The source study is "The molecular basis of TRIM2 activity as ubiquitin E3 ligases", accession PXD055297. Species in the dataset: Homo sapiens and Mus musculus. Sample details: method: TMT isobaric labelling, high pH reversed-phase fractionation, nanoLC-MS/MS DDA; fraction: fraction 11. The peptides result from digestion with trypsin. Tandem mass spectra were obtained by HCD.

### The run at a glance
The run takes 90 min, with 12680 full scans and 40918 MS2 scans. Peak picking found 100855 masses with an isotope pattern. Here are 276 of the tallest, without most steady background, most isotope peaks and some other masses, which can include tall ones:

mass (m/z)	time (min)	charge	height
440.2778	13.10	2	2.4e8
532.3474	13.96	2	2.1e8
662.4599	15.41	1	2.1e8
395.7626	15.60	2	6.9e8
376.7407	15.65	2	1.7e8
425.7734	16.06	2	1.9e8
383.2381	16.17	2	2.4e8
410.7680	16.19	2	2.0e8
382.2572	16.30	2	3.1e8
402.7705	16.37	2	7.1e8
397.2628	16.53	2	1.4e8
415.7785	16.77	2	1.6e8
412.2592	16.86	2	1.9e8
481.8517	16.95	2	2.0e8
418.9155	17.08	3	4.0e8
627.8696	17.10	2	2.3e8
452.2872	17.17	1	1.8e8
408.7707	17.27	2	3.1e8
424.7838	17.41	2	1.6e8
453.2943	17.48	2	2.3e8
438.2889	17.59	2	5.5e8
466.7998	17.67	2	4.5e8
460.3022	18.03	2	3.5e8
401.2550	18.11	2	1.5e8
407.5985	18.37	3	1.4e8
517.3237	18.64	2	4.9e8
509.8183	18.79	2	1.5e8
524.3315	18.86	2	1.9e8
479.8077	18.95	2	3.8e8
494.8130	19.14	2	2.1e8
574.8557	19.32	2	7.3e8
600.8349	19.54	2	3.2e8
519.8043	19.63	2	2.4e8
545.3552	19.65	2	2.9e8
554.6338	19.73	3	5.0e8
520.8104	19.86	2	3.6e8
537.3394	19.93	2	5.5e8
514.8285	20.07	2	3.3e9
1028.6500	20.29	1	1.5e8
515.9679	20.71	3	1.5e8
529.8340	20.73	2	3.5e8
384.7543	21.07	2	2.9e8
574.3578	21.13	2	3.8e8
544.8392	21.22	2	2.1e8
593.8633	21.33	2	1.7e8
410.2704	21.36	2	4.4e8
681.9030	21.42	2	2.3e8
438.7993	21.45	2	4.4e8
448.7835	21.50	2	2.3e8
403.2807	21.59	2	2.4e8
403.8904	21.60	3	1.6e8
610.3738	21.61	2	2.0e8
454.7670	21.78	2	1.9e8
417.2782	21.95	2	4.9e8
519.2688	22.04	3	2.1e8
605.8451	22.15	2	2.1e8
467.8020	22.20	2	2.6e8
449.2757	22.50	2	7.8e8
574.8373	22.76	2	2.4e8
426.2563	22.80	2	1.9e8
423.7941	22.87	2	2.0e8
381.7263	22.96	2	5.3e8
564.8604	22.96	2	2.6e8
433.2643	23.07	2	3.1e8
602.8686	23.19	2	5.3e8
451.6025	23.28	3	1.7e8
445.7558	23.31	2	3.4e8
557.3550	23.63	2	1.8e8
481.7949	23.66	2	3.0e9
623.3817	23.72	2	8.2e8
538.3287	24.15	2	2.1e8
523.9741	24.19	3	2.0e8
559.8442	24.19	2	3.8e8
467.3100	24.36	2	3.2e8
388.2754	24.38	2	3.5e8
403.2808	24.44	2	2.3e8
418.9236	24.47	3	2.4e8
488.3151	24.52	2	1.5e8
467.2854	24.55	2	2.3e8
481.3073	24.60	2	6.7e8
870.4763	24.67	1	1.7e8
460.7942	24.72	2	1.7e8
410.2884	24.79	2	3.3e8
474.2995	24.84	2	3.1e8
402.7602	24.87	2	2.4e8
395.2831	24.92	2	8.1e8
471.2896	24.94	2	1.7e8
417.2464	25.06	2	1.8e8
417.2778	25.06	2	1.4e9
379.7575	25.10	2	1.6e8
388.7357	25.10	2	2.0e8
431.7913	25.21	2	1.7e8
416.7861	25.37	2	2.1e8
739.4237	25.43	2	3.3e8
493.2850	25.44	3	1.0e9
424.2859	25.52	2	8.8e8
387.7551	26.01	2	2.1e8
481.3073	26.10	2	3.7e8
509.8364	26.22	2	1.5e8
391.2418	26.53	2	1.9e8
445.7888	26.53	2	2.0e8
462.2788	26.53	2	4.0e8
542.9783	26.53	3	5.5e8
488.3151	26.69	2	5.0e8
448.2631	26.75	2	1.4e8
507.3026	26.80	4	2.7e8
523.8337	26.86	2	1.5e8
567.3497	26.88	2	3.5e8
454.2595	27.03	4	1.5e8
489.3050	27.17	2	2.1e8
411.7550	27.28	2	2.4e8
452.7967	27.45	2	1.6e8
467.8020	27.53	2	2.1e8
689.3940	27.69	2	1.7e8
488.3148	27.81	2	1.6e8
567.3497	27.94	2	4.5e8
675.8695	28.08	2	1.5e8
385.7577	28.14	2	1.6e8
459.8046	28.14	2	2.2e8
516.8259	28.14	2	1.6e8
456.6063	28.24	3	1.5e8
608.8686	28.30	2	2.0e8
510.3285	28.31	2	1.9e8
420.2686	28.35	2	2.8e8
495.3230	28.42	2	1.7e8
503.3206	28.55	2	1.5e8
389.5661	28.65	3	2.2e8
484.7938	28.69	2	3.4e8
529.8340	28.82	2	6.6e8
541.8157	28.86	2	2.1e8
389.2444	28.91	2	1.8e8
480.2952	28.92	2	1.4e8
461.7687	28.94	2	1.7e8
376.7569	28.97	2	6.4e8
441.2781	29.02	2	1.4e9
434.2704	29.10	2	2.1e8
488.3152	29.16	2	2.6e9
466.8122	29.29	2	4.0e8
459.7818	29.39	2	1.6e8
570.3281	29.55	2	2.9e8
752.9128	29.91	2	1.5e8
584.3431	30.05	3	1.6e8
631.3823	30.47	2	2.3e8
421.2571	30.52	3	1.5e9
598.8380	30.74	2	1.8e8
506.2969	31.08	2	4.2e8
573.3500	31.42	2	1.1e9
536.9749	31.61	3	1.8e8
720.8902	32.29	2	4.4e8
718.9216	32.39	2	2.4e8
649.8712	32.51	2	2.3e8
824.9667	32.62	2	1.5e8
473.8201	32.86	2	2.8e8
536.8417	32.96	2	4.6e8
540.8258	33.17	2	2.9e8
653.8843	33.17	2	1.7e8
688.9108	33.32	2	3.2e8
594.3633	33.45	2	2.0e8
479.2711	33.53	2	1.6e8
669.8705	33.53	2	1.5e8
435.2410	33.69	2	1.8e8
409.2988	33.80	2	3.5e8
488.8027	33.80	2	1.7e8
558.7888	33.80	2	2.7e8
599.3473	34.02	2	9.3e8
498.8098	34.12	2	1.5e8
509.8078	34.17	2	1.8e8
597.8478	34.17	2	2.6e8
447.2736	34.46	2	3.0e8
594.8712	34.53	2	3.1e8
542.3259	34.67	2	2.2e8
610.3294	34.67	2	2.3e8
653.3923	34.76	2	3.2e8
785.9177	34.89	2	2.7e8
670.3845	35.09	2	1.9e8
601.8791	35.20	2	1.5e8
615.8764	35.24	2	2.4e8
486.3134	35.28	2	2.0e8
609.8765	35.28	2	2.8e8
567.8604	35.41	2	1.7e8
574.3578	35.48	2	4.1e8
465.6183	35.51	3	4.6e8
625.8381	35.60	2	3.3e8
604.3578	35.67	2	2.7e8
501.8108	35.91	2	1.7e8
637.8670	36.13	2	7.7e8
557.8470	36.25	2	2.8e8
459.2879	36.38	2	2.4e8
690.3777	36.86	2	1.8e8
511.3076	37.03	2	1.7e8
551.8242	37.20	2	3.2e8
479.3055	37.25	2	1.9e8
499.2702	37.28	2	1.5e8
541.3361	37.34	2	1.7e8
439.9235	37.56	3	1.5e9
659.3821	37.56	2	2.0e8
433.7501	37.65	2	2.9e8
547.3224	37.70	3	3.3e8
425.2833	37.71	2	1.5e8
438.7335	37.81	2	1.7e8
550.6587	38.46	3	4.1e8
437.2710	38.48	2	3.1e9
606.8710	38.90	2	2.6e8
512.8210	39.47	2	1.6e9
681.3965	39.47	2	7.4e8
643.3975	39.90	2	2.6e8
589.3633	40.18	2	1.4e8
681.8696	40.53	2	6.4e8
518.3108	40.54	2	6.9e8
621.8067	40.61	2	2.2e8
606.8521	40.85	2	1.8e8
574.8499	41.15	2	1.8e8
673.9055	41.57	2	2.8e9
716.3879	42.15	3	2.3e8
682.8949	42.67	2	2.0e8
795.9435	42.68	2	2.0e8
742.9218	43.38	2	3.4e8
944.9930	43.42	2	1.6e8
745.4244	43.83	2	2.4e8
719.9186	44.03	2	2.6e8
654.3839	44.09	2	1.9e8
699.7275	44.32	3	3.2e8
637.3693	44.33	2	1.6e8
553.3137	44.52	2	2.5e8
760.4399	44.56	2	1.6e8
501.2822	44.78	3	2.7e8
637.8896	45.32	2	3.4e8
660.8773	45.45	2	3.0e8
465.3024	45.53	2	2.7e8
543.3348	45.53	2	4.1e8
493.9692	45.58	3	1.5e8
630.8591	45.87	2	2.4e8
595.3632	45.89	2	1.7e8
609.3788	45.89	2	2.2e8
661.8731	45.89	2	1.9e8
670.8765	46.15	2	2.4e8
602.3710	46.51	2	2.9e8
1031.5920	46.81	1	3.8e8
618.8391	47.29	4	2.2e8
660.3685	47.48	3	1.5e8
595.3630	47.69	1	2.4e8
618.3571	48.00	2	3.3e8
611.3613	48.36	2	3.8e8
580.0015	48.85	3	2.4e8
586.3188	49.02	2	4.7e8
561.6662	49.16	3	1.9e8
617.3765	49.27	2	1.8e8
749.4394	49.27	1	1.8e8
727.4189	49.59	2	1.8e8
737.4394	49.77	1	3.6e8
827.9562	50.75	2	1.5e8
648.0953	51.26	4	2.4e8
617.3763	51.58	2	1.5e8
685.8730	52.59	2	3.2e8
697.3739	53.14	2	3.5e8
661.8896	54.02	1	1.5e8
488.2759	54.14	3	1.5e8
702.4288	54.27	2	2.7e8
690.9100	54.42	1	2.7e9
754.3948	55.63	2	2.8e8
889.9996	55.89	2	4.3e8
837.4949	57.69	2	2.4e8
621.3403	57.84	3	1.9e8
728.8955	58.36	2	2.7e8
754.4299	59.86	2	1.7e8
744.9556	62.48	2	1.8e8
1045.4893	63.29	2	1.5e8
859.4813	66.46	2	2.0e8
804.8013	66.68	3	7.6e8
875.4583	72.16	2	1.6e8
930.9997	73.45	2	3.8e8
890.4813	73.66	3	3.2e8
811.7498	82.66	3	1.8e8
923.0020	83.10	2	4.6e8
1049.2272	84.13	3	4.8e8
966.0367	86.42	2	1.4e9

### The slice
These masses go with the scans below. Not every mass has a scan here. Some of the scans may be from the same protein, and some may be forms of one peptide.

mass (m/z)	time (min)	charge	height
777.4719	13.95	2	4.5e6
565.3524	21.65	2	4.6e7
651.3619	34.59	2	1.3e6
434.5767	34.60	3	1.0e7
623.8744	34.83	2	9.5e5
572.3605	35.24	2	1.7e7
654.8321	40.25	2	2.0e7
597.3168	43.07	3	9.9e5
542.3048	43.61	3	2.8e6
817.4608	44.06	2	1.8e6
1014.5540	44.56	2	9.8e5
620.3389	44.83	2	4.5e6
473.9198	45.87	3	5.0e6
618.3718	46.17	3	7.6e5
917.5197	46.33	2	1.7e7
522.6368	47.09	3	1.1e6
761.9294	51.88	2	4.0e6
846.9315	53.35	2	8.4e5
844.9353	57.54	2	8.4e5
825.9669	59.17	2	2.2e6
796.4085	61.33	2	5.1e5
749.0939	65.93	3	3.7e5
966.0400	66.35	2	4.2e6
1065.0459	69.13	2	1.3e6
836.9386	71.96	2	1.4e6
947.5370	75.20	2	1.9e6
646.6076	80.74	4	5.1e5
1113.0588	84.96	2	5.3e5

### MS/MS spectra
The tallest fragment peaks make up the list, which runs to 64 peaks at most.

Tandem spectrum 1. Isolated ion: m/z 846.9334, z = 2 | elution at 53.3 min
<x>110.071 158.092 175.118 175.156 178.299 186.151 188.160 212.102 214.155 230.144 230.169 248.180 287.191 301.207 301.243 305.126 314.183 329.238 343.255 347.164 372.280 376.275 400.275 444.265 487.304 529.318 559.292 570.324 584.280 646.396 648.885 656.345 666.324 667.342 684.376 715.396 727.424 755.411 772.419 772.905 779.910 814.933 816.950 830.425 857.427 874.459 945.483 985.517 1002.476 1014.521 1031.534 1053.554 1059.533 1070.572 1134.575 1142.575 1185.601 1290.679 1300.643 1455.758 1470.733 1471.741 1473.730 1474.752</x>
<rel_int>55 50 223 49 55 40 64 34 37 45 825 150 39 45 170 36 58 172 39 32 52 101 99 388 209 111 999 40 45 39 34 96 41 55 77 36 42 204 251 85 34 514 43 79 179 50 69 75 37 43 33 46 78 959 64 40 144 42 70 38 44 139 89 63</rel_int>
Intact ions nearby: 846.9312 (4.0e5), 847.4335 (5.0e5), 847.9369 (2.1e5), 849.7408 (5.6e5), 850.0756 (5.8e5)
Suggested sequence: [TMT6plex]-VDDPVW[Trp->Kynurenin]NM[Oxidation]QIAR
Est. probability: 90%
Next best: none
From: CST complex subunit STN1 (Stn1, Q8K2X3)
Interpreted peaks:
- y1+, 175.118
- y4+, 487.304
- y9+, 1134.575
- b1+, 329.238
- b2+, 444.265
- b3+, 559.292
- b4+, 656.345
- b5+, 755.411
- b6+, 945.483
- b7+, 1059.533
- y1-NH3+, 158.092
- y6-CH4SO+, 684.376
- y9-CH4SO+, 1070.572
- y10-CH4SO+, 1185.601
- a1+, 301.243
- a7+, 1031.534
- parent-CH4SO++, 814.933
- whole tag, 230.169

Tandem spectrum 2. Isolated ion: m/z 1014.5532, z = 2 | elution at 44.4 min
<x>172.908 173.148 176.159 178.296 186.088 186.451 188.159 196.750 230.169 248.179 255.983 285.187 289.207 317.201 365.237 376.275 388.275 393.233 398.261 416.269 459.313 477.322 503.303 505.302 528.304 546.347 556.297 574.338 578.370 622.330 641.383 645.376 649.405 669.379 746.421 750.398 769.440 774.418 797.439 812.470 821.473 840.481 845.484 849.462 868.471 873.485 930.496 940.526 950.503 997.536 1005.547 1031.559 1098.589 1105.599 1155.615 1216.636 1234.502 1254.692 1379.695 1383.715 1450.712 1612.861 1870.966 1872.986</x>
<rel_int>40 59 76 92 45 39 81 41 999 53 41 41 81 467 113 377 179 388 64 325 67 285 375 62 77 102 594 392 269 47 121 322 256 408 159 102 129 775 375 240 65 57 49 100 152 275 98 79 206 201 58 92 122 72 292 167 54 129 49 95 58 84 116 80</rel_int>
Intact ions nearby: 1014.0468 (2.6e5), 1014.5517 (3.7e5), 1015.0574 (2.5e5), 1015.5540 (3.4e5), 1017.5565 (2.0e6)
Suggested sequence: [TMT6plex]-SVSAAEVGTGQYATTK[TMT6plex]
Est. probability: 99%
Next best: none
From: Band 4.1-like protein 3 (Epb41l3, Q9WV92)
Interpreted peaks:
- y1+, 376.275
- y2+, 477.322
- y3+, 578.370
- y4+, 649.405
- y5+, 812.470
- y6+, 940.526
- y8+, 1098.589
- y9+, 1155.615
- y10+, 1254.692
- y11+, 1383.715
- b1+, 317.201
- b2+, 416.269
- b3+, 503.303
- b4+, 574.338
- b5+, 645.376
- b6+, 774.418
- b7+, 873.485
- b9+, 1031.559
- b11+, 1216.636
- b12+, 1379.695
- y2-H2O+, 459.313
- b2-H2O+, 398.261
- a1+, 289.207
- a2+, 388.275
- a4+, 546.347
- a6+, 746.421
- parent-H2O++, 1005.547
- int. GQ, 186.088
- whole tag, 230.169

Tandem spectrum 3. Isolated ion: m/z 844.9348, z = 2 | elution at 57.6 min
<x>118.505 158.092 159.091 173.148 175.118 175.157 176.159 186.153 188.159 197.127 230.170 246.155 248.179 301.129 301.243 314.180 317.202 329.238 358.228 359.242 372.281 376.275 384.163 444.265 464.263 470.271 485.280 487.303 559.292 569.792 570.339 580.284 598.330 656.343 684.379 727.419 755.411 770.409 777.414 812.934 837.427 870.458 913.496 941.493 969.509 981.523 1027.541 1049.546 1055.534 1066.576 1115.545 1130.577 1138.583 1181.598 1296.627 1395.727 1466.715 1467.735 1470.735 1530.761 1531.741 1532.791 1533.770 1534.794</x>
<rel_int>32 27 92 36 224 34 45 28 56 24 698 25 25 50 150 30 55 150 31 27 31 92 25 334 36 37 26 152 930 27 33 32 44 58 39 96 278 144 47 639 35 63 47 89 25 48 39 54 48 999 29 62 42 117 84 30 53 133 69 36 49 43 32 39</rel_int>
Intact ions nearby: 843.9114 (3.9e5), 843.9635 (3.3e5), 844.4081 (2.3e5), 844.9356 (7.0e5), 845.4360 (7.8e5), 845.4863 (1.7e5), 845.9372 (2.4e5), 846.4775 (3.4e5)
Compared with scan 1, this peptide measures about 4.00 Da lighter. Shared peaks include scan 1's b1+, b2+, b3+, b4+, b5+, y1+ and y4+. Shifted by that mass: that scan's b6+ to 941.493, b7+ to 1055.534, y9+ to 1130.577.
Suggested sequence: [TMT6plex]-VDDPVWNM[Oxidation]QIAR
Est. probability: 99%
Next best: none
From: CST complex subunit STN1 (Stn1, Q8K2X3)
Interpreted peaks:
- y1+, 175.118
- y2+, 246.155
- y3+, 359.242
- y4+, 487.303
- y9+, 1130.577
- b1+, 329.238
- b2+, 444.265
- b3+, 559.292
- b4+, 656.343
- b5+, 755.411
- b6+, 941.493
- b7+, 1055.534
- y1-NH3+, 158.092
- y4-NH3+, 470.271
- y5-CH4SO+, 570.339
- y6-CH4SO+, 684.379
- y7-CH4SO+, 870.458
- y9-CH4SO+, 1066.576
- y10-CH4SO+, 1181.598
- y11-CH4SO+, 1296.627
- a1+, 301.243
- a5+, 727.419
- a6+, 913.496
- a7+, 1027.541
- parent-CH4SO++, 812.934
- immonium W, 159.091
- whole tag, 230.170

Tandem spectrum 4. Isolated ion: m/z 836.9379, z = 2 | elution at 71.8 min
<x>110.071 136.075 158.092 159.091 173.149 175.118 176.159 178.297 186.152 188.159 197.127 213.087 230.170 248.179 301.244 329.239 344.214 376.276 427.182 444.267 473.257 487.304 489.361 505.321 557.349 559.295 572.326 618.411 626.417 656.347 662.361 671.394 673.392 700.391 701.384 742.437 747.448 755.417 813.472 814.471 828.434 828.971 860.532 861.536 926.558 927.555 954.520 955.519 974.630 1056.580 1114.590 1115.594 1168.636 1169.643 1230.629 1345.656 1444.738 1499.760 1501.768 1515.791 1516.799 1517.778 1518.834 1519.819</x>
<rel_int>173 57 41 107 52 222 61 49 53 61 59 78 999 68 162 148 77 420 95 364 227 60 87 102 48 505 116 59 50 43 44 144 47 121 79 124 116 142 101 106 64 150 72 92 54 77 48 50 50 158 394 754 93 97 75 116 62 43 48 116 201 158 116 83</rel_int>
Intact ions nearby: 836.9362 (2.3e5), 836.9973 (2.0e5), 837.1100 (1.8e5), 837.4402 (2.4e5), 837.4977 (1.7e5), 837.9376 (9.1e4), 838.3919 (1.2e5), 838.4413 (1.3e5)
Against scan 3, this peptide measures about 15.99 Da lighter. Recurring here: scan 3's b1+, b2+, b3+, b4+, b5+, y1+ and y4+. Shifted by that mass: scan 3's y9+ to 1114.590.
Suggested sequence: [TMT6plex]-VDDPVWNMQIAR
Est. probability: 99%
Next best: none
From: CST complex subunit STN1 (Stn1, Q8K2X3)
Interpreted peaks:
- y1+, 175.118
- y4+, 487.304
- y9+, 1114.590
- b1+, 329.239
- b2+, 444.267
- b3+, 559.295
- b4+, 656.347
- b5+, 755.417
- y1-NH3+, 158.092
- a1+, 301.244
- parent-NH3++, 828.434
- int. DDPV, 427.182
- immonium W, 159.091
- whole tag, 230.170
Probably co-isolated: [TMT6plex]-NEVQLLEIEK[TMT6plex] (2+, m/z 837.00): y1+ 376.276, b2+ 473.257, y2+ 505.321, b3+ 572.326, y4+ 747.448, b5+ 813.472, y5+ 860.532, b6+ 926.558

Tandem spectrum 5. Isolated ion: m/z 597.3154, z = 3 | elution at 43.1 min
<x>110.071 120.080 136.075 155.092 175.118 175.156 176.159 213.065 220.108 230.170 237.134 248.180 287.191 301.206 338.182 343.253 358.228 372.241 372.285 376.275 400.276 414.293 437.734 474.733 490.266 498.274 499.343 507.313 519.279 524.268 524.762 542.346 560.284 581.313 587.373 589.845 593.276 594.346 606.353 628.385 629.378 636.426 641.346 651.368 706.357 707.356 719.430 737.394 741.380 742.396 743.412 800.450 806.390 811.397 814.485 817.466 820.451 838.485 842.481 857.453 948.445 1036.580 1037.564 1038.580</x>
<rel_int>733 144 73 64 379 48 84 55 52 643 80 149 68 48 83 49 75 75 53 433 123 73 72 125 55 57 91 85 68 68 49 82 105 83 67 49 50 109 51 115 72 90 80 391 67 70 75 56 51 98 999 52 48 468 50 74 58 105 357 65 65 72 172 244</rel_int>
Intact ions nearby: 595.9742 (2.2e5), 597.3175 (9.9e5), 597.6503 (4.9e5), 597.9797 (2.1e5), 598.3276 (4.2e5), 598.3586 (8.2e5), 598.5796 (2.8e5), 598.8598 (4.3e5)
Suggested sequence: [TMT6plex]-GIVEDVHC[Carbamidomethyl]GSMK[TMT6plex]
Est. probability: 99%
Next best: none
From: SWI/SNF-related matrix-associated actin-dependent regulator of chromatin subfamily A member 2 (Smarca2, Q6DIC0)
Interpreted peaks:
- y1+, 376.275
- y2+, 507.313
- y3+, 594.346
- y4+, 651.368
- y5+, 811.397
- y6++, 474.733
- y7++, 524.268
- b1+, 287.191
- b2+, 400.276
- b3+, 499.343
- b4+, 628.385
- b5+, 743.412
- b6+, 842.481
- a6+, 814.485
- int. VH, 237.134
- immonium H, 110.071
- whole tag, 230.170

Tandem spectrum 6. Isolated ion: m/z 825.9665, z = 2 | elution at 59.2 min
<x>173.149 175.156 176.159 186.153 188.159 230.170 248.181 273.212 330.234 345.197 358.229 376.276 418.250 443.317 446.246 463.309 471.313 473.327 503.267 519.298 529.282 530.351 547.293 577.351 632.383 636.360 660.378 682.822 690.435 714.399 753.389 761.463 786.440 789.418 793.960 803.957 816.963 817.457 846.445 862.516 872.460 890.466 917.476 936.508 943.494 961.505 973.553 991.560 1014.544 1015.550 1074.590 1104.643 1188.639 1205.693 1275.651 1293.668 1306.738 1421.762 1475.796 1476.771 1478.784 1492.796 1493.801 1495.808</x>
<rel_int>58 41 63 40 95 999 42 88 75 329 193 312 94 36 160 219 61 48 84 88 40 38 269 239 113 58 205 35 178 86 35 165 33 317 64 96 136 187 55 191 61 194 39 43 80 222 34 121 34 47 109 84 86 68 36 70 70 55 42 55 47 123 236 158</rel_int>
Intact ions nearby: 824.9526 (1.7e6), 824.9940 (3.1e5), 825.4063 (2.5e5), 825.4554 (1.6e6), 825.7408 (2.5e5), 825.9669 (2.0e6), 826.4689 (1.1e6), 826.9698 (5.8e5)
Suggested sequence: [TMT6plex]-DTTLETALNSK[TMT6plex]
Est. probability: 99%
Next best: none
From: SWI/SNF-related matrix-associated actin-dependent regulator of chromatin subfamily A member 2 (Smarca2, Q6DIC0)
Interpreted peaks:
- y1+, 376.276
- y2+, 463.309
- y3+, 577.351
- y4+, 690.435
- y6+, 862.516
- y7+, 991.560
- y8+, 1104.643
- y9+, 1205.693
- y10+, 1306.738
- b1+, 345.197
- b2+, 446.246
- b3+, 547.293
- b4+, 660.378
- b5+, 789.418
- b6+, 890.466
- b7+, 961.505
- b8+, 1074.590
- b9+, 1188.639
- b10+, 1275.651
- y7-H2O+, 973.553
- b3-H2O+, 529.282
- b6-H2O+, 872.460
- b7-H2O+, 943.494
- a2+, 418.250
- a3+, 519.298
- a4+, 632.383
- parent-H2O++, 816.963
- parent-NH3++, 817.457
- whole tag, 230.170

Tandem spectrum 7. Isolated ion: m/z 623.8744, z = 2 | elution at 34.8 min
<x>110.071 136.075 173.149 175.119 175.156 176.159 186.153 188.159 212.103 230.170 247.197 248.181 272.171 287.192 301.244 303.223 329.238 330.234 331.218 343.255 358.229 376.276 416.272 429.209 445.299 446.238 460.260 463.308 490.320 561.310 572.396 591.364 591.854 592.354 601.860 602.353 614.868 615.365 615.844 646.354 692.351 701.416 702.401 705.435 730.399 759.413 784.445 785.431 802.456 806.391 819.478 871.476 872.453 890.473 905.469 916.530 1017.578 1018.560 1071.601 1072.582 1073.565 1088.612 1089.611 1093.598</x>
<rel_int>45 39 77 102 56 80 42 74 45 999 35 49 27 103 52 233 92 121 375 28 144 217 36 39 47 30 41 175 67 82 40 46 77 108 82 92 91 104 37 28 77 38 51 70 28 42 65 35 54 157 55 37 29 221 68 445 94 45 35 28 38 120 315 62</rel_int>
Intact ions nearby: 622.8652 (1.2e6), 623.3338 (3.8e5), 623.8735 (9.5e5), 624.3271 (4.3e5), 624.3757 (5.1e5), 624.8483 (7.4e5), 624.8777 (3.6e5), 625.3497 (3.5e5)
Suggested sequence: [TMT6plex]-TPNLESK[TMT6plex]
Est. probability: 99%
Next best: none
From: Protein DOP1B (Dop1b, Q3UHQ6)
Interpreted peaks:
- y1+, 376.276
- y2+, 463.308
- y3+, 592.354
- y4+, 705.435
- y5+, 819.478
- y6+, 916.530
- b1+, 331.218
- b5+, 784.445
- b6+, 871.476
- y2-H2O+, 445.299
- y5-NH3+, 802.456
- a1+, 303.223
- parent-H2O++, 614.868
- parent-NH3++, 615.365
- whole tag, 230.170
Probably co-isolated: [TMT6plex]-QPFVTPSSR (2+, m/z 624.35): y1+ 175.119, y4+ 446.238, b3+ 602.353, y6+ 646.354, b4+ 701.416, y8+ 890.473

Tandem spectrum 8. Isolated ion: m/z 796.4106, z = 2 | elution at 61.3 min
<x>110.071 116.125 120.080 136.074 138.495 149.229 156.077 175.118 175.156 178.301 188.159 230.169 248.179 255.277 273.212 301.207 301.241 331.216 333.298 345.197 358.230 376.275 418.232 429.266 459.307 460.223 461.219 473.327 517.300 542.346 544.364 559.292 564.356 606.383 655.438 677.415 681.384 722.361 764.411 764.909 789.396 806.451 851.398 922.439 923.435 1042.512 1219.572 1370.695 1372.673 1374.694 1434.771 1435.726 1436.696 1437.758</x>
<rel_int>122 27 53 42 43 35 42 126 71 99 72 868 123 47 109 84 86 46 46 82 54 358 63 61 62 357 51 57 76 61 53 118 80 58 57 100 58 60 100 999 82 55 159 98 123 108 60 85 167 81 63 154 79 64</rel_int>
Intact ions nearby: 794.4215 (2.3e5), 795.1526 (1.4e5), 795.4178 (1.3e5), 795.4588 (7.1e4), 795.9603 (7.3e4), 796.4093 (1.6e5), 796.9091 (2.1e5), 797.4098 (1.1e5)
Suggested sequence: [TMT6plex]-DDVYEAFM[Oxidation]K[TMT6plex]
Est. probability: 99%
Next best: none
From: WW domain-binding protein 11 (Wbp11, Q923D5)
Interpreted peaks:
- y1+, 376.275
- b1+, 345.197
- b2+, 460.223
- b3+, 559.292
- b4+, 722.361
- b5+, 851.398
- b6+, 922.439
- y3-CH4SO+, 606.383
- y4-CH4SO+, 677.415
- parent-CH4SO++, 764.411
- immonium F, 120.080
- immonium Y, 136.074
- whole tag, 230.169

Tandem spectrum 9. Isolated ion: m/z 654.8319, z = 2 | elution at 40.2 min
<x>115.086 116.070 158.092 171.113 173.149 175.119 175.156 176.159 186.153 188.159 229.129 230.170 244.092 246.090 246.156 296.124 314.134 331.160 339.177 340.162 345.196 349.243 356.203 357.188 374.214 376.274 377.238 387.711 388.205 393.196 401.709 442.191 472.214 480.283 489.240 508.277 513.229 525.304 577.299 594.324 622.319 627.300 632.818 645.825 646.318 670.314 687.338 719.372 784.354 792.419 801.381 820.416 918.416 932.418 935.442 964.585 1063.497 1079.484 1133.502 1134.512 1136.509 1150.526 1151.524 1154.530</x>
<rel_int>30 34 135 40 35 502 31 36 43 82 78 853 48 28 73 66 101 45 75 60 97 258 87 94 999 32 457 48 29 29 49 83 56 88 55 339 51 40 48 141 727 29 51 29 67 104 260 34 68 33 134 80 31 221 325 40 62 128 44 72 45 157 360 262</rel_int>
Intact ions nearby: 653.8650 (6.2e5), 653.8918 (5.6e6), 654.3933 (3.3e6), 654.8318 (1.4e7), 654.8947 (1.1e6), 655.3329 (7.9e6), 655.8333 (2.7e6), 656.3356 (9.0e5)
Suggested sequence: [TMT6plex]-FMNPTDQAR
Est. probability: 99%
Next best: none
From: WW domain-binding protein 11 (Wbp11, Q923D5)
Interpreted peaks:
- y1+, 175.119
- y2+, 246.156
- y3+, 374.214
- y4+, 489.240
- y6+, 687.338
- y7+, 801.381
- y8+, 932.418
- b1+, 377.238
- b2+, 508.277
- b3+, 622.319
- b4+, 719.372
- b5+, 820.416
- b6+, 935.442
- b7+, 1063.497
- y1-NH3+, 158.092
- y2-NH3+, 229.129
- y3-H2O+, 356.203
- y3-NH3+, 357.188
- y4-NH3+, 472.214
- y6-NH3+, 670.314
- y7-NH3+, 784.354
- b6-NH3+, 918.416
- a1+, 349.243
- a2+, 480.283
- a3+, 594.324
- a5+, 792.419
- parent-H2O++, 645.825
- parent-NH3++, 646.318
- int. DQ, 244.092
- int. MN, 246.090
- int. PTD-H2O, 296.124
- int. PTD, 314.134
- int. PTDQ, 442.191
- int. PTDQA, 513.229
- whole tag, 230.170

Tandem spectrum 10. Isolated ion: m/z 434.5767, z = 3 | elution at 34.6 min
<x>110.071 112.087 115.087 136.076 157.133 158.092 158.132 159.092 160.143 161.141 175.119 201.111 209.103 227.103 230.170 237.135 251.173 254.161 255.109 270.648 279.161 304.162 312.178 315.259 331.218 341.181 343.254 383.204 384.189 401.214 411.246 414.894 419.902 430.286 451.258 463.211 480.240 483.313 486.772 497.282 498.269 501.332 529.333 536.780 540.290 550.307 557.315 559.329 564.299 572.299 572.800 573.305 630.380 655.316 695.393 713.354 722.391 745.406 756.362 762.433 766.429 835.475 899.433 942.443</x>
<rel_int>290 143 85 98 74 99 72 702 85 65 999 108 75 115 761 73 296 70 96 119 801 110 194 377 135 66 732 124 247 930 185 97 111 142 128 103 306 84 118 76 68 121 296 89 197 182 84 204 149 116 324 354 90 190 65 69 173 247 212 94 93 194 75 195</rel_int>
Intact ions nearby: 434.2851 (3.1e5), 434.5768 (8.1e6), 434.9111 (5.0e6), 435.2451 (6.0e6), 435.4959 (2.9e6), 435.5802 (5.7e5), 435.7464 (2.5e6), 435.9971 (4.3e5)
Suggested sequence: [TMT6plex]-IWTDRPER
Est. probability: 99%
Next best: none
From: Xaa-Pro aminopeptidase 1 (Xpnpep1, Q6P1B1)
Interpreted peaks:
- y1+, 175.119
- y2+, 304.162
- y3+, 401.214
- y3++, 201.111
- y4+, 557.315
- y4++, 279.161
- y7++, 480.240
- b1+, 343.254
- b2+, 529.333
- b3+, 630.380
- b4+, 745.406
- b5++, 451.258
- y1-NH3+, 158.092
- y3-H2O+, 383.204
- y3-NH3+, 384.189
- y4-NH3+, 540.290
- y4-NH3++, 270.648
- y5-NH3+, 655.316
- y6-NH3+, 756.362
- y7-NH3+, 942.443
- a1+, 315.259
- int. PE, 227.103
- int. RP, 254.161
- immonium R-NH3, 112.087
- immonium W, 159.092
- whole tag, 230.170

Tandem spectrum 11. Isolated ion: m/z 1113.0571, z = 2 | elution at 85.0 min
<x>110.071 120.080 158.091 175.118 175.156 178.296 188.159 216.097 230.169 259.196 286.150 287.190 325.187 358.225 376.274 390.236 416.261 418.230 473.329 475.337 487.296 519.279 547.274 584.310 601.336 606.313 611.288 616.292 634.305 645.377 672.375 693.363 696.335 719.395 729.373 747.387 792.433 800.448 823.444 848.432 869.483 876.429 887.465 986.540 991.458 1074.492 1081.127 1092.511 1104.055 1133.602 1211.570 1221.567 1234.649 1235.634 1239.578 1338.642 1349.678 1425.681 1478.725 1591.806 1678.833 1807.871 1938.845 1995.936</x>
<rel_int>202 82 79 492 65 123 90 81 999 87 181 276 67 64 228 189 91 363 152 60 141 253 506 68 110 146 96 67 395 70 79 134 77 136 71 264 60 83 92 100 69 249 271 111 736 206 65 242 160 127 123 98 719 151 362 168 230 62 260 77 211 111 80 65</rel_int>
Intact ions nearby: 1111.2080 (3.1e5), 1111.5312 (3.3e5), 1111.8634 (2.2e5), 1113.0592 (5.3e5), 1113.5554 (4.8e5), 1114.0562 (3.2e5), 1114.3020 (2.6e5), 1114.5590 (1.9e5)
Suggested sequence: [TMT6plex]-GMESLEDTFVSQANALQR
Est. probability: 99%
Next best: none
From: Putative ATP-dependent RNA helicase DHX57 (Dhx57, Q6P5D3)
Interpreted peaks:
- y1+, 175.118
- y3+, 416.261
- y4+, 487.296
- y5+, 601.336
- y6+, 672.375
- y8+, 887.465
- y9+, 986.540
- y10+, 1133.602
- y11+, 1234.649
- y12+, 1349.678
- y13+, 1478.725
- y14+, 1591.806
- y15+, 1678.833
- y16+, 1807.871
- b1+, 287.190
- b2+, 418.230
- b3+, 547.274
- b4+, 634.305
- b5+, 747.387
- b6+, 876.429
- b7+, 991.458
- b8+, 1092.511
- b9+, 1239.578
- b10+, 1338.642
- b11+, 1425.681
- y1-NH3+, 158.091
- y2-NH3+, 286.150
- y5-NH3+, 584.310
- b4-H2O+, 616.292
- b5-H2O+, 729.373
- b8-H2O+, 1074.492
- b9-H2O+, 1221.567
- a1+, 259.196
- a2+, 390.236
- a3+, 519.279
- a4+, 606.313
- a5+, 719.395
- a6+, 848.432
- a9+, 1211.570
- parent-H2O++, 1104.055
- int. SQ, 216.097
- immonium F, 120.080
- whole tag, 230.169

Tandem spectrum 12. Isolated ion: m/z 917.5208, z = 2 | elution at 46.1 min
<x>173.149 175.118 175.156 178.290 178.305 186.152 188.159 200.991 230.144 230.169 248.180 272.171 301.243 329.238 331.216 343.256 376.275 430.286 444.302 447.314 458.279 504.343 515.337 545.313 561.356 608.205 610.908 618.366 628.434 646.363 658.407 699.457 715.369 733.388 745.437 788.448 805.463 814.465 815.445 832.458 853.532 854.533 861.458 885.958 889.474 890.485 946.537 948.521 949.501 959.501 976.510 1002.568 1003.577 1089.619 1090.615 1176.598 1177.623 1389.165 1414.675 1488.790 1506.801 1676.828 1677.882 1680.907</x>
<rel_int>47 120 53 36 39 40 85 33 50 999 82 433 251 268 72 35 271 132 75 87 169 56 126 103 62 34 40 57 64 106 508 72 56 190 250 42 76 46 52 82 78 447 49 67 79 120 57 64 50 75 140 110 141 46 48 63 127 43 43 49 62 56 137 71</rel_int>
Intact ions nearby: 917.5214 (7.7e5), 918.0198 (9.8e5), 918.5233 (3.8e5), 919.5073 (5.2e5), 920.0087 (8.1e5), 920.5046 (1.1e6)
Suggested sequence: [TMT6plex]-VESTSVGSISPGGAK[TMT6plex]
Est. probability: 99%
Next best: none
From: Band 4.1-like protein 3 (Epb41l3, Q9WV92)
Interpreted peaks:
- y1+, 376.275
- y2+, 447.314
- y3+, 504.343
- y4+, 561.356
- y5+, 658.407
- y6+, 745.437
- y9+, 1002.568
- b1+, 329.238
- b2+, 458.279
- b3+, 545.313
- b4+, 646.363
- b5+, 733.388
- b6+, 832.458
- b7+, 889.474
- b8+, 976.510
- y14-NH3+, 1488.790
- b5-H2O+, 715.369
- a1+, 301.243
- a2+, 430.286
- a4+, 618.366
- a8+, 948.521
- whole tag, 230.169

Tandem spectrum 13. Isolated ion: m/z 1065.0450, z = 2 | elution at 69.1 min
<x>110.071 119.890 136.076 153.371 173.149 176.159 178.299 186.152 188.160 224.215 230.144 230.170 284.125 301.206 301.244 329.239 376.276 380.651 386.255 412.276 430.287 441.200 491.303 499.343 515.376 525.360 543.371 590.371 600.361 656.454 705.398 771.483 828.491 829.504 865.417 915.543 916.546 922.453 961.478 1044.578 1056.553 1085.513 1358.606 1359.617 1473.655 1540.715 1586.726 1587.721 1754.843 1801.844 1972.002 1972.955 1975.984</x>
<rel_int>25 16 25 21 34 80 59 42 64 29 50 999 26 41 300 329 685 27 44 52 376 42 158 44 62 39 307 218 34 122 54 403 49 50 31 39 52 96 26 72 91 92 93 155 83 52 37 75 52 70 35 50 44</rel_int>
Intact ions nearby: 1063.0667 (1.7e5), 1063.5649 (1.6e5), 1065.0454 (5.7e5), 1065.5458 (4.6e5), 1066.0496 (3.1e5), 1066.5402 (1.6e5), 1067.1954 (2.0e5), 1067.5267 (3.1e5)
Suggested sequence: [TMT6plex]-VTLLDGSEYGC[Carbamidomethyl]DVDK[TMT6plex]
Est. probability: 99%
Next best: none
From: Band 4.1-like protein 3 (Epb41l3, Q9WV92)
Interpreted peaks:
- y1+, 376.276
- y2+, 491.303
- y3+, 590.371
- y4+, 705.398
- y6+, 922.453
- y7+, 1085.513
- y10+, 1358.606
- y12+, 1586.726
- b1+, 329.239
- b2+, 430.287
- b3+, 543.371
- b4+, 656.454
- b5+, 771.483
- b7+, 915.543
- b8+, 1044.578
- b2-H2O+, 412.276
- b3-H2O+, 525.360
- a1+, 301.244
- a3+, 515.376
- immonium Y, 136.076
- whole tag, 230.170

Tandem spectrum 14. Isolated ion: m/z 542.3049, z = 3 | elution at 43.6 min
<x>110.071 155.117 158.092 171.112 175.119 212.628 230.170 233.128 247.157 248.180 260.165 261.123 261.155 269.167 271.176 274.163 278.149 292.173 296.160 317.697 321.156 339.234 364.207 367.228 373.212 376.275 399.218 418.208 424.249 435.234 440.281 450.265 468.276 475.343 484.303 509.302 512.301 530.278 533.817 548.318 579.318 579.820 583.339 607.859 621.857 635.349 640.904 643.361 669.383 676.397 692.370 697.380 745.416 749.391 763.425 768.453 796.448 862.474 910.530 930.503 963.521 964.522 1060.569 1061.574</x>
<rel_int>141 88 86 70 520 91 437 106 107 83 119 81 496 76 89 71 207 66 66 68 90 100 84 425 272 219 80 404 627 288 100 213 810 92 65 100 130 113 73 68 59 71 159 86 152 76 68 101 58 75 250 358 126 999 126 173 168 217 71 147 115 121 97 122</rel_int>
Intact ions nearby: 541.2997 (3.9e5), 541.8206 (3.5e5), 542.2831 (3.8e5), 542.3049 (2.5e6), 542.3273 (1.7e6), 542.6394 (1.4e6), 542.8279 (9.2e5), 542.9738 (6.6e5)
Suggested sequence: [TMT6plex]-HTPPTIGGSLPYR
Est. probability: 99%
Next best: none
From: Abl interactor 2 (Abi2, P62484)
Interpreted peaks:
- y1+, 175.119
- y3+, 435.234
- y4+, 548.318
- y5+, 635.349
- y6+, 692.370
- y7+, 749.391
- y8+, 862.474
- y9+, 963.521
- y10+, 1060.569
- y11++, 579.318
- b1+, 367.228
- b2+, 468.276
- b5+, 763.425
- y1-NH3+, 158.092
- y2-NH3+, 321.156
- y3-NH3+, 418.208
- b2-H2O+, 450.265
- b3-H2O++, 274.163
- b5-H2O+, 745.416
- b5-H2O++, 373.212
- a1+, 339.234
- a2+, 440.281
- int. IG, 171.112
- int. PY-CO, 233.128
- int. PY, 261.123
- int. TPP-H2O, 278.149
- int. TPP, 296.160
- immonium H, 110.071
- whole tag, 230.170
- y11++ M+1, 579.820
- y9+ M+1, 964.522
- y10+ M+1, 1061.574

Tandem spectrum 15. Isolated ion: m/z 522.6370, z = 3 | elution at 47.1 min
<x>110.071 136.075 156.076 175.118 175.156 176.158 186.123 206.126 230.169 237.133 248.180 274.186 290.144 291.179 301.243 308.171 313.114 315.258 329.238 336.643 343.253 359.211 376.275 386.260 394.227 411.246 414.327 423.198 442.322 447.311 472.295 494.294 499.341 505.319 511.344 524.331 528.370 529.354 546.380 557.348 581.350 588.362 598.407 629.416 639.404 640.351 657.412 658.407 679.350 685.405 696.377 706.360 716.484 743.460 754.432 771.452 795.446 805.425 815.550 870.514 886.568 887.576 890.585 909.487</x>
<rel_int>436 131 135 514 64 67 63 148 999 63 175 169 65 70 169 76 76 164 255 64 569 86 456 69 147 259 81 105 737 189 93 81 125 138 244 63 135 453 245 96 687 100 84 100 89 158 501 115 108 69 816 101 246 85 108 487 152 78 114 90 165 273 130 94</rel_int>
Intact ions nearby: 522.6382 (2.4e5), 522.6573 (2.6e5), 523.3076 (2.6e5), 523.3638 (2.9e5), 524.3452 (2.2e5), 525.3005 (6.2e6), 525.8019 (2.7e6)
Suggested sequence: [TMT6plex]-LVSQNVDGLHVR
Est. probability: 99%
Next best: none
From: NAD-dependent protein deacylase sirtuin-6 (Sirt6, P59941)
Interpreted peaks:
- y1+, 175.118
- y2+, 274.186
- y3+, 411.246
- y3++, 206.126
- y4+, 524.331
- y5+, 581.350
- y5++, 291.179
- y6+, 696.377
- y7+, 795.446
- y8+, 909.487
- b1+, 343.253
- b2+, 442.322
- b3+, 529.354
- b4+, 657.412
- b5+, 771.452
- y6-NH3+, 679.350
- b3-H2O+, 511.344
- b4-H2O+, 639.404
- b5-NH3+, 754.432
- a1+, 315.258
- a2+, 414.327
- a4+, 629.416
- a5+, 743.460
- int. HV, 237.133
- int. GLH, 308.171
- int. DGLH, 423.198
- immonium H, 110.071
- whole tag, 230.169

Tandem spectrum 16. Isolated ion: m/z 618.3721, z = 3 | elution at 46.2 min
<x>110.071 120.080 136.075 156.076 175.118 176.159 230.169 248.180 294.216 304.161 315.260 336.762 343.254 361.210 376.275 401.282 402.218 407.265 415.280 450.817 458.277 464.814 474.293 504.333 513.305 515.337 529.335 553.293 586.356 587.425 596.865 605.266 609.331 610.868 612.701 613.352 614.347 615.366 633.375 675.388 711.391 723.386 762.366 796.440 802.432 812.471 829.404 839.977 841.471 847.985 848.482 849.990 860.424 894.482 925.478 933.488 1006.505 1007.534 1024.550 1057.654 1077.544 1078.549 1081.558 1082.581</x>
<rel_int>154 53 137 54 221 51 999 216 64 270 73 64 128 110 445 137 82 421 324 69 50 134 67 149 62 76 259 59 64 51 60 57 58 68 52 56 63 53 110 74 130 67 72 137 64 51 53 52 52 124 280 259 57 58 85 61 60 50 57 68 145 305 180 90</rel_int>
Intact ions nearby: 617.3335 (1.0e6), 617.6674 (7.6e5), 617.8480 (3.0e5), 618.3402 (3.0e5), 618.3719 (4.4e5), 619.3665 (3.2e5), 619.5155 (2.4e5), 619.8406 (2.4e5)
Suggested sequence: [TMT6plex]-K[TMT6plex]LEVEYEQK[TMT6plex]
Est. probability: 99%
Next best: none
From: WW domain-binding protein 11 (Wbp11, Q923D5)
Interpreted peaks:
- y1+, 376.275
- y2+, 504.333
- y3+, 633.375
- y4+, 796.440
- y5+, 925.478
- y6+, 1024.550
- b1+, 587.425
- b1++, 294.216
- b3++, 415.280
- b4++, 464.814
- b5+, 1057.654
- b5++, 529.335
- b6++, 610.868
- b7++, 675.388
- y3-H2O+, 615.366
- immonium Y, 136.075
- whole tag, 230.169

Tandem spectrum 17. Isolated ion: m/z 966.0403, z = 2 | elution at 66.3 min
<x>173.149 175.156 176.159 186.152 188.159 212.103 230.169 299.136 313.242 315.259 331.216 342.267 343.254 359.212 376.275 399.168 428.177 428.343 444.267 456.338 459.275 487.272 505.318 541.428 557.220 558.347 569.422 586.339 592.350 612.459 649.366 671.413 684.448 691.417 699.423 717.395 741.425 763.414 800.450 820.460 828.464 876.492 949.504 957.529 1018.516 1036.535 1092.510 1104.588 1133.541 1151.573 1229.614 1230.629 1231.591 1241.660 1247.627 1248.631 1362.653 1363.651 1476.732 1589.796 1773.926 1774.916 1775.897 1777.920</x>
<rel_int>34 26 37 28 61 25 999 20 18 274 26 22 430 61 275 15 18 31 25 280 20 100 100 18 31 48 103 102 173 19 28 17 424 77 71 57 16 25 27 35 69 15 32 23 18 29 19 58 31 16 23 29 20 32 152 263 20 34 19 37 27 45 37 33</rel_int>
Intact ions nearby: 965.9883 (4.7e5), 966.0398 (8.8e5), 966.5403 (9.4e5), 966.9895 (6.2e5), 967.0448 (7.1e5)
Suggested sequence: [TMT6plex]-ILLDPNSEEVSEK[TMT6plex]
Est. probability: 99%
Next best: none
From: SWI/SNF-related matrix-associated actin-dependent regulator of chromatin subfamily A member 2 (Smarca2, Q6DIC0)
Interpreted peaks:
- y1+, 376.275
- y2+, 505.318
- y3+, 592.350
- y4+, 691.417
- y5+, 820.460
- y6+, 949.504
- y7+, 1036.535
- y9+, 1247.627
- y10+, 1362.653
- b1+, 343.254
- b2+, 456.338
- b3+, 569.422
- b4+, 684.448
- y7-H2O+, 1018.516
- y8-NH3+, 1133.541
- y9-H2O+, 1229.614
- a1+, 315.259
- a2+, 428.343
- a3+, 541.428
- parent-NH3++, 957.529
- int. PN, 212.103
- int. PNS, 299.136
- int. PNSE, 428.177
- int. PNSEE, 557.220
- whole tag, 230.169

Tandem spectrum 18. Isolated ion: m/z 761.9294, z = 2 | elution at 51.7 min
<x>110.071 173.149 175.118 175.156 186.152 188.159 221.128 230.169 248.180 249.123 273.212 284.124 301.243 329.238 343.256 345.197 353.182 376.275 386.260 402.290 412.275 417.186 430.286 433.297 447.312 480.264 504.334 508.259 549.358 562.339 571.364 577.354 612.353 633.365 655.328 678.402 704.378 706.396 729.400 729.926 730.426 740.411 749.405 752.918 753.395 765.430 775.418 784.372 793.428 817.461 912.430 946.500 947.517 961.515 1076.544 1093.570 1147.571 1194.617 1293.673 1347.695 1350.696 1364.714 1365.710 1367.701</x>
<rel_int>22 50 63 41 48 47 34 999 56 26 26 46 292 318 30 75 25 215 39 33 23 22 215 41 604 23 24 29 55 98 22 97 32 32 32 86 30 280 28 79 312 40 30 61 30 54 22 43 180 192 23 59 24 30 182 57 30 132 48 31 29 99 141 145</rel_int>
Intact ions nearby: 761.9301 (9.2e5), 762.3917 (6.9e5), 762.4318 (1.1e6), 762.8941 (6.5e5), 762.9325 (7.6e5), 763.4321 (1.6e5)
Suggested sequence: [TMT6plex]-VTFESPADAK[TMT6plex]
Est. probability: 99%
Next best: none
From: RNA-binding motif protein, X chromosome (Rbmx, Q9WV02) (or a close relative)
Interpreted peaks:
- y1+, 376.275
- y2+, 447.312
- y3+, 562.339
- y5+, 730.426
- y6+, 817.461
- y7+, 946.500
- y8+, 1093.570
- y9+, 1194.617
- b1+, 329.238
- b2+, 430.286
- b3+, 577.354
- b4+, 706.396
- b5+, 793.428
- b7+, 961.515
- b8+, 1076.544
- b9+, 1147.571
- b2-H2O+, 412.275
- b5-H2O+, 775.418
- a1+, 301.243
- a2+, 402.290
- a3+, 549.358
- a4+, 678.402
- a5+, 765.430
- parent-H2O++, 752.918
- int. TF-CO, 221.128
- int. TF, 249.123
- int. PAD, 284.124
- whole tag, 230.169

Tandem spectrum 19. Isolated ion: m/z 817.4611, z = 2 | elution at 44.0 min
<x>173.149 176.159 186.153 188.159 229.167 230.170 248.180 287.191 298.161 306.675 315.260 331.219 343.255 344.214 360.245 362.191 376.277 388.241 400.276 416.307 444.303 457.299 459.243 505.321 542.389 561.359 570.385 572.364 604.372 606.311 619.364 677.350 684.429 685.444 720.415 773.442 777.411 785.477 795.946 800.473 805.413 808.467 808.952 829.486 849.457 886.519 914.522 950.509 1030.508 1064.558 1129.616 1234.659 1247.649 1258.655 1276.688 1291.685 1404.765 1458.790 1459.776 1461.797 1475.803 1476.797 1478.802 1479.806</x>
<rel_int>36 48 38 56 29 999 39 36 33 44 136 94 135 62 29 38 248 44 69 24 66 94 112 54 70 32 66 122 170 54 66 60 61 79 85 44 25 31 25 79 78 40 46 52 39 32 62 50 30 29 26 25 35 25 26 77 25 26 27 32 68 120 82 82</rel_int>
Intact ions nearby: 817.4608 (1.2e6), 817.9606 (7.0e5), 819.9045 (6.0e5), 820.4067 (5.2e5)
Suggested sequence: [TMT6plex]-IGGLNTETNEK[TMT6plex]
Est. probability: 99%
Next best: none
From: RNA-binding motif protein, X chromosome (Rbmx, Q9WV02) (or a close relative)
Interpreted peaks:
- y1+, 376.277
- y2+, 505.321
- y3+, 619.364
- y4+, 720.415
- y5+, 849.457
- y6+, 950.509
- y7+, 1064.558
- y9+, 1234.659
- y10+, 1291.685
- b1+, 343.255
- b2+, 400.276
- b3+, 457.299
- b4+, 570.385
- b5+, 684.429
- b6+, 785.477
- b7+, 914.522
- b9+, 1129.616
- b10+, 1258.655
- a1+, 315.260
- a4+, 542.389
- a7+, 886.519
- parent-H2O++, 808.467
- parent-NH3++, 808.952
- whole tag, 230.170

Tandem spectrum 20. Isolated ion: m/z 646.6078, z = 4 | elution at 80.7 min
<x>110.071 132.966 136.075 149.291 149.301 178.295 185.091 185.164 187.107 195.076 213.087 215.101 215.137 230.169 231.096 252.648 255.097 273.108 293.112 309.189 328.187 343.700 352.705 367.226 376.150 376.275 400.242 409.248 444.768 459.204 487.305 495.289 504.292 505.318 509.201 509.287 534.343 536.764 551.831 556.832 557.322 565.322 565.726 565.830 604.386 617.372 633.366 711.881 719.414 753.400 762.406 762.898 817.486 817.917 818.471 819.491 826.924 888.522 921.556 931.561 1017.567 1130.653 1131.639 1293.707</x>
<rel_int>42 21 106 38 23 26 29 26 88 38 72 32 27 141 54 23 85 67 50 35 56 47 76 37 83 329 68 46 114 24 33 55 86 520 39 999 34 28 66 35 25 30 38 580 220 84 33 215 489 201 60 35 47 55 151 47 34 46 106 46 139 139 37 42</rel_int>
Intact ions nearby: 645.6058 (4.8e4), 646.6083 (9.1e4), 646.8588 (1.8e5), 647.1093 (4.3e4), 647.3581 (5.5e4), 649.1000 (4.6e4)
Suggested sequence: [TMT6plex]-HHISIAEIYETELVDVEK[TMT6plex]
Est. probability: 99%
Next best: none
From: Alpha-soluble NSF attachment protein (Napa, Q9DB05)
Interpreted peaks:
- y1+, 376.275
- y2+, 505.318
- y3+, 604.386
- y4+, 719.414
- y6+, 931.561
- b1+, 367.226
- b2+, 504.292
- b2++, 252.648
- b3+, 617.372
- b3++, 309.189
- b4++, 352.705
- b5+, 817.486
- b5++, 409.248
- b6+, 888.522
- b6++, 444.768
- b7+, 1017.567
- b7++, 509.287
- b8+, 1130.653
- b8++, 565.830
- b9+, 1293.707
- b10++, 711.881
- b11++, 762.406
- b12++, 826.924
- y2-H2O+, 487.305
- b4-H2O++, 343.700
- b5-H2O++, 400.242
- b11-H2O++, 753.400
- b12-H2O++, 817.917
- int. VD-CO, 187.107
- int. ET-H2O, 213.087
- int. VD, 215.101
- int. ET, 231.096
- int. YE, 293.112
- int. LVD, 328.187
- immonium H, 110.071
- immonium Y, 136.075
- whole tag, 230.169

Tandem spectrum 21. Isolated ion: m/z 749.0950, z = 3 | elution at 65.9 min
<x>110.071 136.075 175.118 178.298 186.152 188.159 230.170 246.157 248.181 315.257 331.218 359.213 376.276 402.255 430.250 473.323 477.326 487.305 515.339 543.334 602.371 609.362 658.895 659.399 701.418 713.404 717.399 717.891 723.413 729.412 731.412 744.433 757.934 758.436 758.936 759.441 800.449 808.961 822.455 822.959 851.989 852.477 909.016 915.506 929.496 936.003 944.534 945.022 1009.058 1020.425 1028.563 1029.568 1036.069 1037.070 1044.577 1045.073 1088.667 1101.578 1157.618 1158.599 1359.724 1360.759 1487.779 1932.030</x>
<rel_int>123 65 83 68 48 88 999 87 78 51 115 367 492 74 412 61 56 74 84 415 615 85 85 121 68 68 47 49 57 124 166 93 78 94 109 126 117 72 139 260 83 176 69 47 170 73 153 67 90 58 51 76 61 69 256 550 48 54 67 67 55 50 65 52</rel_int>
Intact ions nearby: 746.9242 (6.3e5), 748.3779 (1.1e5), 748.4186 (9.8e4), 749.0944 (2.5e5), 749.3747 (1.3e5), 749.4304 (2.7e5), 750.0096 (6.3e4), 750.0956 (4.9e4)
Suggested sequence: [TMT6plex]-EAIWAEVEK[TMT6plex]EPEK[TMT6plex]
Est. probability: 99%
Next best: none
From: Protein DOP1B (Dop1b, Q3UHQ6)
Interpreted peaks:
- y1+, 376.276
- y3+, 602.371
- y4+, 731.412
- y5+, 1088.667
- y6++, 609.362
- y7++, 658.895
- y8++, 723.413
- y9++, 758.936
- b1+, 359.213
- b2+, 430.250
- b3+, 543.334
- b4+, 729.412
- b5+, 800.449
- b6+, 929.496
- b7+, 1028.563
- b9++, 757.934
- b10++, 822.455
- y2-H2O+, 487.305
- y4-H2O+, 713.404
- a1+, 331.218
- a2+, 402.255
- a3+, 515.339
- a4+, 701.418
- whole tag, 230.170
- y7++ M+1, 659.399
- b9++ M+1, 758.436
- y9++ M+1, 759.441
- b10++ M+1, 822.959

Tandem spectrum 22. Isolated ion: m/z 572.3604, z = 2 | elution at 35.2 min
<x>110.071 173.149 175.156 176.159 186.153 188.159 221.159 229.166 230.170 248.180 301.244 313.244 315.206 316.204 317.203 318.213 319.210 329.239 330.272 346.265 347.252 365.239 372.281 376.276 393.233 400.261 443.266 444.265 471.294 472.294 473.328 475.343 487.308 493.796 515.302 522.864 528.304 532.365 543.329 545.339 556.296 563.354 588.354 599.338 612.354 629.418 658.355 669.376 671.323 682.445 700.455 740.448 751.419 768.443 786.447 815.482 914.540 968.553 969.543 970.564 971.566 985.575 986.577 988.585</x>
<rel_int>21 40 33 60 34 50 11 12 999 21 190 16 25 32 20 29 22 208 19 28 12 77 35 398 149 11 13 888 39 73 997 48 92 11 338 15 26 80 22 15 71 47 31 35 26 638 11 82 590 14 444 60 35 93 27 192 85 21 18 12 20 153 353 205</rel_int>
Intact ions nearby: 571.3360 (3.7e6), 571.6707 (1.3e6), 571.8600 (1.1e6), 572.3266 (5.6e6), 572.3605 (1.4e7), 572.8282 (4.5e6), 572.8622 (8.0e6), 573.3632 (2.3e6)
Suggested sequence: [TMT6plex]-VDAPGVK[TMT6plex]
Est. probability: 99%
Next best: none
From: Xaa-Pro aminopeptidase 1 (Xpnpep1, Q6P1B1)
Interpreted peaks:
- y1+, 376.276
- y2+, 475.343
- y3+, 532.365
- y4+, 629.418
- y5+, 700.455
- y6+, 815.482
- b1+, 329.239
- b2+, 444.265
- b3+, 515.302
- b4+, 612.354
- b5+, 669.376
- b6+, 768.443
- a1+, 301.244
- a3+, 487.308
- a6+, 740.448
- parent-H2O++, 563.354
- whole tag, 230.170

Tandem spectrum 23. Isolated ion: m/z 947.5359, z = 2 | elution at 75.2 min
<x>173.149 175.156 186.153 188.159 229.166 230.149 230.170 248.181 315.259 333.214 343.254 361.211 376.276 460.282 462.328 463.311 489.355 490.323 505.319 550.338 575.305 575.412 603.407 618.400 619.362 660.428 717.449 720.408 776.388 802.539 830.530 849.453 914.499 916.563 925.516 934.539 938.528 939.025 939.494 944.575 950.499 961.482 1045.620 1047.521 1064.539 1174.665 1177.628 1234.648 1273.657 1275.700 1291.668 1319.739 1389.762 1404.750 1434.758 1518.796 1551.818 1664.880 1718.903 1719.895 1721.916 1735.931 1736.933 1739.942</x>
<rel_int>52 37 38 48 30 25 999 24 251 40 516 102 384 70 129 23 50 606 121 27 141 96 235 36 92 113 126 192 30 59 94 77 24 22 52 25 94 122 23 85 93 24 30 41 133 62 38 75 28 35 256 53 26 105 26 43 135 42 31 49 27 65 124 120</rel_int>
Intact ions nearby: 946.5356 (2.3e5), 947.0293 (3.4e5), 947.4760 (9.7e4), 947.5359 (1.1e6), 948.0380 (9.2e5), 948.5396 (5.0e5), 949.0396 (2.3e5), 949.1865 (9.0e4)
Relative to scan 19, this peptide measures about 260.15 Da heavier. The peaks in common include scan 19's y2+, y3+, y4+, y5+, y6+, y7+, y9+ and y10+. Moved by the same mass: that scan's b2+ to 660.428 (b4+ here), b3+ to 717.449 (b5+ here), b4+ to 830.530 (b6+ here), b5+ to 944.575 (b7+ here), b6+ to 1045.620 (b8+ here).
Suggested sequence: [TMT6plex]-LFIGGLNTETNEK[TMT6plex]
Est. probability: 99%
Next best: none
From: RNA-binding motif protein, X chromosome (Rbmx, Q9WV02) (or a close relative)
Interpreted peaks:
- y1+, 376.276
- y2+, 505.319
- y3+, 619.362
- y4+, 720.408
- y5+, 849.453
- y6+, 950.499
- y7+, 1064.539
- y8+, 1177.628
- y9+, 1234.648
- y10+, 1291.668
- y11+, 1404.750
- y12+, 1551.818
- b1+, 343.254
- b2+, 490.323
- b3+, 603.407
- b4+, 660.428
- b5+, 717.449
- b6+, 830.530
- b7+, 944.575
- b8+, 1045.620
- b9+, 1174.665
- b11+, 1389.762
- b12+, 1518.796
- y7-NH3+, 1047.521
- y10-H2O+, 1273.657
- a1+, 315.259
- a2+, 462.328
- a3+, 575.412
- a6+, 802.539
- parent-H2O++, 938.528
- parent-NH3++, 939.025
- whole tag, 230.170

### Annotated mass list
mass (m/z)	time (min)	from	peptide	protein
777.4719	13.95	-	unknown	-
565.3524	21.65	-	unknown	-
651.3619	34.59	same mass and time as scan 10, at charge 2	[TMT6plex]-IWTDRPER	Xpnpep1
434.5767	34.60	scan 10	[TMT6plex]-IWTDRPER	Xpnpep1
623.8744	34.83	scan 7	[TMT6plex]-TPNLESK[TMT6plex]	Dop1b
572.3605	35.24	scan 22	[TMT6plex]-VDAPGVK[TMT6plex]	Xpnpep1
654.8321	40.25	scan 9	[TMT6plex]-FMNPTDQAR	Wbp11
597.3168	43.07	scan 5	[TMT6plex]-GIVEDVHC[Carbamidomethyl]GSMK[TMT6plex]	Smarca2
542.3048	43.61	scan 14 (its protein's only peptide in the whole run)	[TMT6plex]-HTPPTIGGSLPYR	Abi2 (rests on one peptide)
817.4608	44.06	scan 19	[TMT6plex]-IGGLNTETNEK[TMT6plex]	Rbmx (or a close relative)
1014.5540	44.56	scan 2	[TMT6plex]-SVSAAEVGTGQYATTK[TMT6plex]	Epb41l3
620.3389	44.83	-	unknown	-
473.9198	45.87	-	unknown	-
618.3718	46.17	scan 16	[TMT6plex]-K[TMT6plex]LEVEYEQK[TMT6plex]	Wbp11
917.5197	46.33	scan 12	[TMT6plex]-VESTSVGSISPGGAK[TMT6plex]	Epb41l3
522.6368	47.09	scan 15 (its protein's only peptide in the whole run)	[TMT6plex]-LVSQNVDGLHVR	Sirt6 (rests on one peptide)
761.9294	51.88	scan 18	[TMT6plex]-VTFESPADAK[TMT6plex]	Rbmx (or a close relative)
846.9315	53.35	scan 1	[TMT6plex]-VDDPVW[Trp->Kynurenin]NM[Oxidation]QIAR	Stn1
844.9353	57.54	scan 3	[TMT6plex]-VDDPVWNM[Oxidation]QIAR	Stn1
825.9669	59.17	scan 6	[TMT6plex]-DTTLETALNSK[TMT6plex]	Smarca2
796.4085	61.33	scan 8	[TMT6plex]-DDVYEAFM[Oxidation]K[TMT6plex]	Wbp11
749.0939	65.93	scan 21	[TMT6plex]-EAIWAEVEK[TMT6plex]EPEK[TMT6plex]	Dop1b
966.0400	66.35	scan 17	[TMT6plex]-ILLDPNSEEVSEK[TMT6plex]	Smarca2
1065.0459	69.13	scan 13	[TMT6plex]-VTLLDGSEYGC[Carbamidomethyl]DVDK[TMT6plex]	Epb41l3
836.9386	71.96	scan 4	[TMT6plex]-VDDPVWNMQIAR	Stn1
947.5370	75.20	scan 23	[TMT6plex]-LFIGGLNTETNEK[TMT6plex]	Rbmx (or a close relative)
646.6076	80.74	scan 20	[TMT6plex]-HHISIAEIYETELVDVEK[TMT6plex]	Napa
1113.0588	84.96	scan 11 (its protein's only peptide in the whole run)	[TMT6plex]-GMESLEDTFVSQANALQR	Dhx57 (rests on one peptide)

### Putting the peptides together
- Scans 2, 12 and 13: 3 peptides of Band 4.1-like protein 3 (Epb41l3, Q9WV92). These scans cover residues 122-136, 468-483 and 795-809 of its 929 residues.
- Scans 5, 6 and 17: 3 peptides of SWI/SNF-related matrix-associated actin-dependent regulator of chromatin subfamily A member 2 (Smarca2, Q6DIC0). These scans cover residues 84-95, 408-418 and 665-677 of its 1577 residues.
- Scans 7 and 21: 2 peptides of Protein DOP1B (Dop1b, Q3UHQ6). These scans cover residues 1063-1075 and 1814-1820 of its 2295 residues.
- Scans 8, 9 and 16: 3 peptides of WW domain-binding protein 11 (Wbp11, Q923D5). These scans cover residues 14-22, 109-117 and 627-635 of its 641 residues.
- Scans 10 and 22: 2 peptides of Xaa-Pro aminopeptidase 1 (Xpnpep1, Q6P1B1). These scans cover residues 154-161 and 242-248 of its 623 residues.
- Scans 18, 19 and 23: 3 peptides of RNA-binding motif protein, X chromosome (Rbmx, Q9WV02). These scans cover residues 10-22 and 54-63 of its 391 residues. Each could also come from a close relative.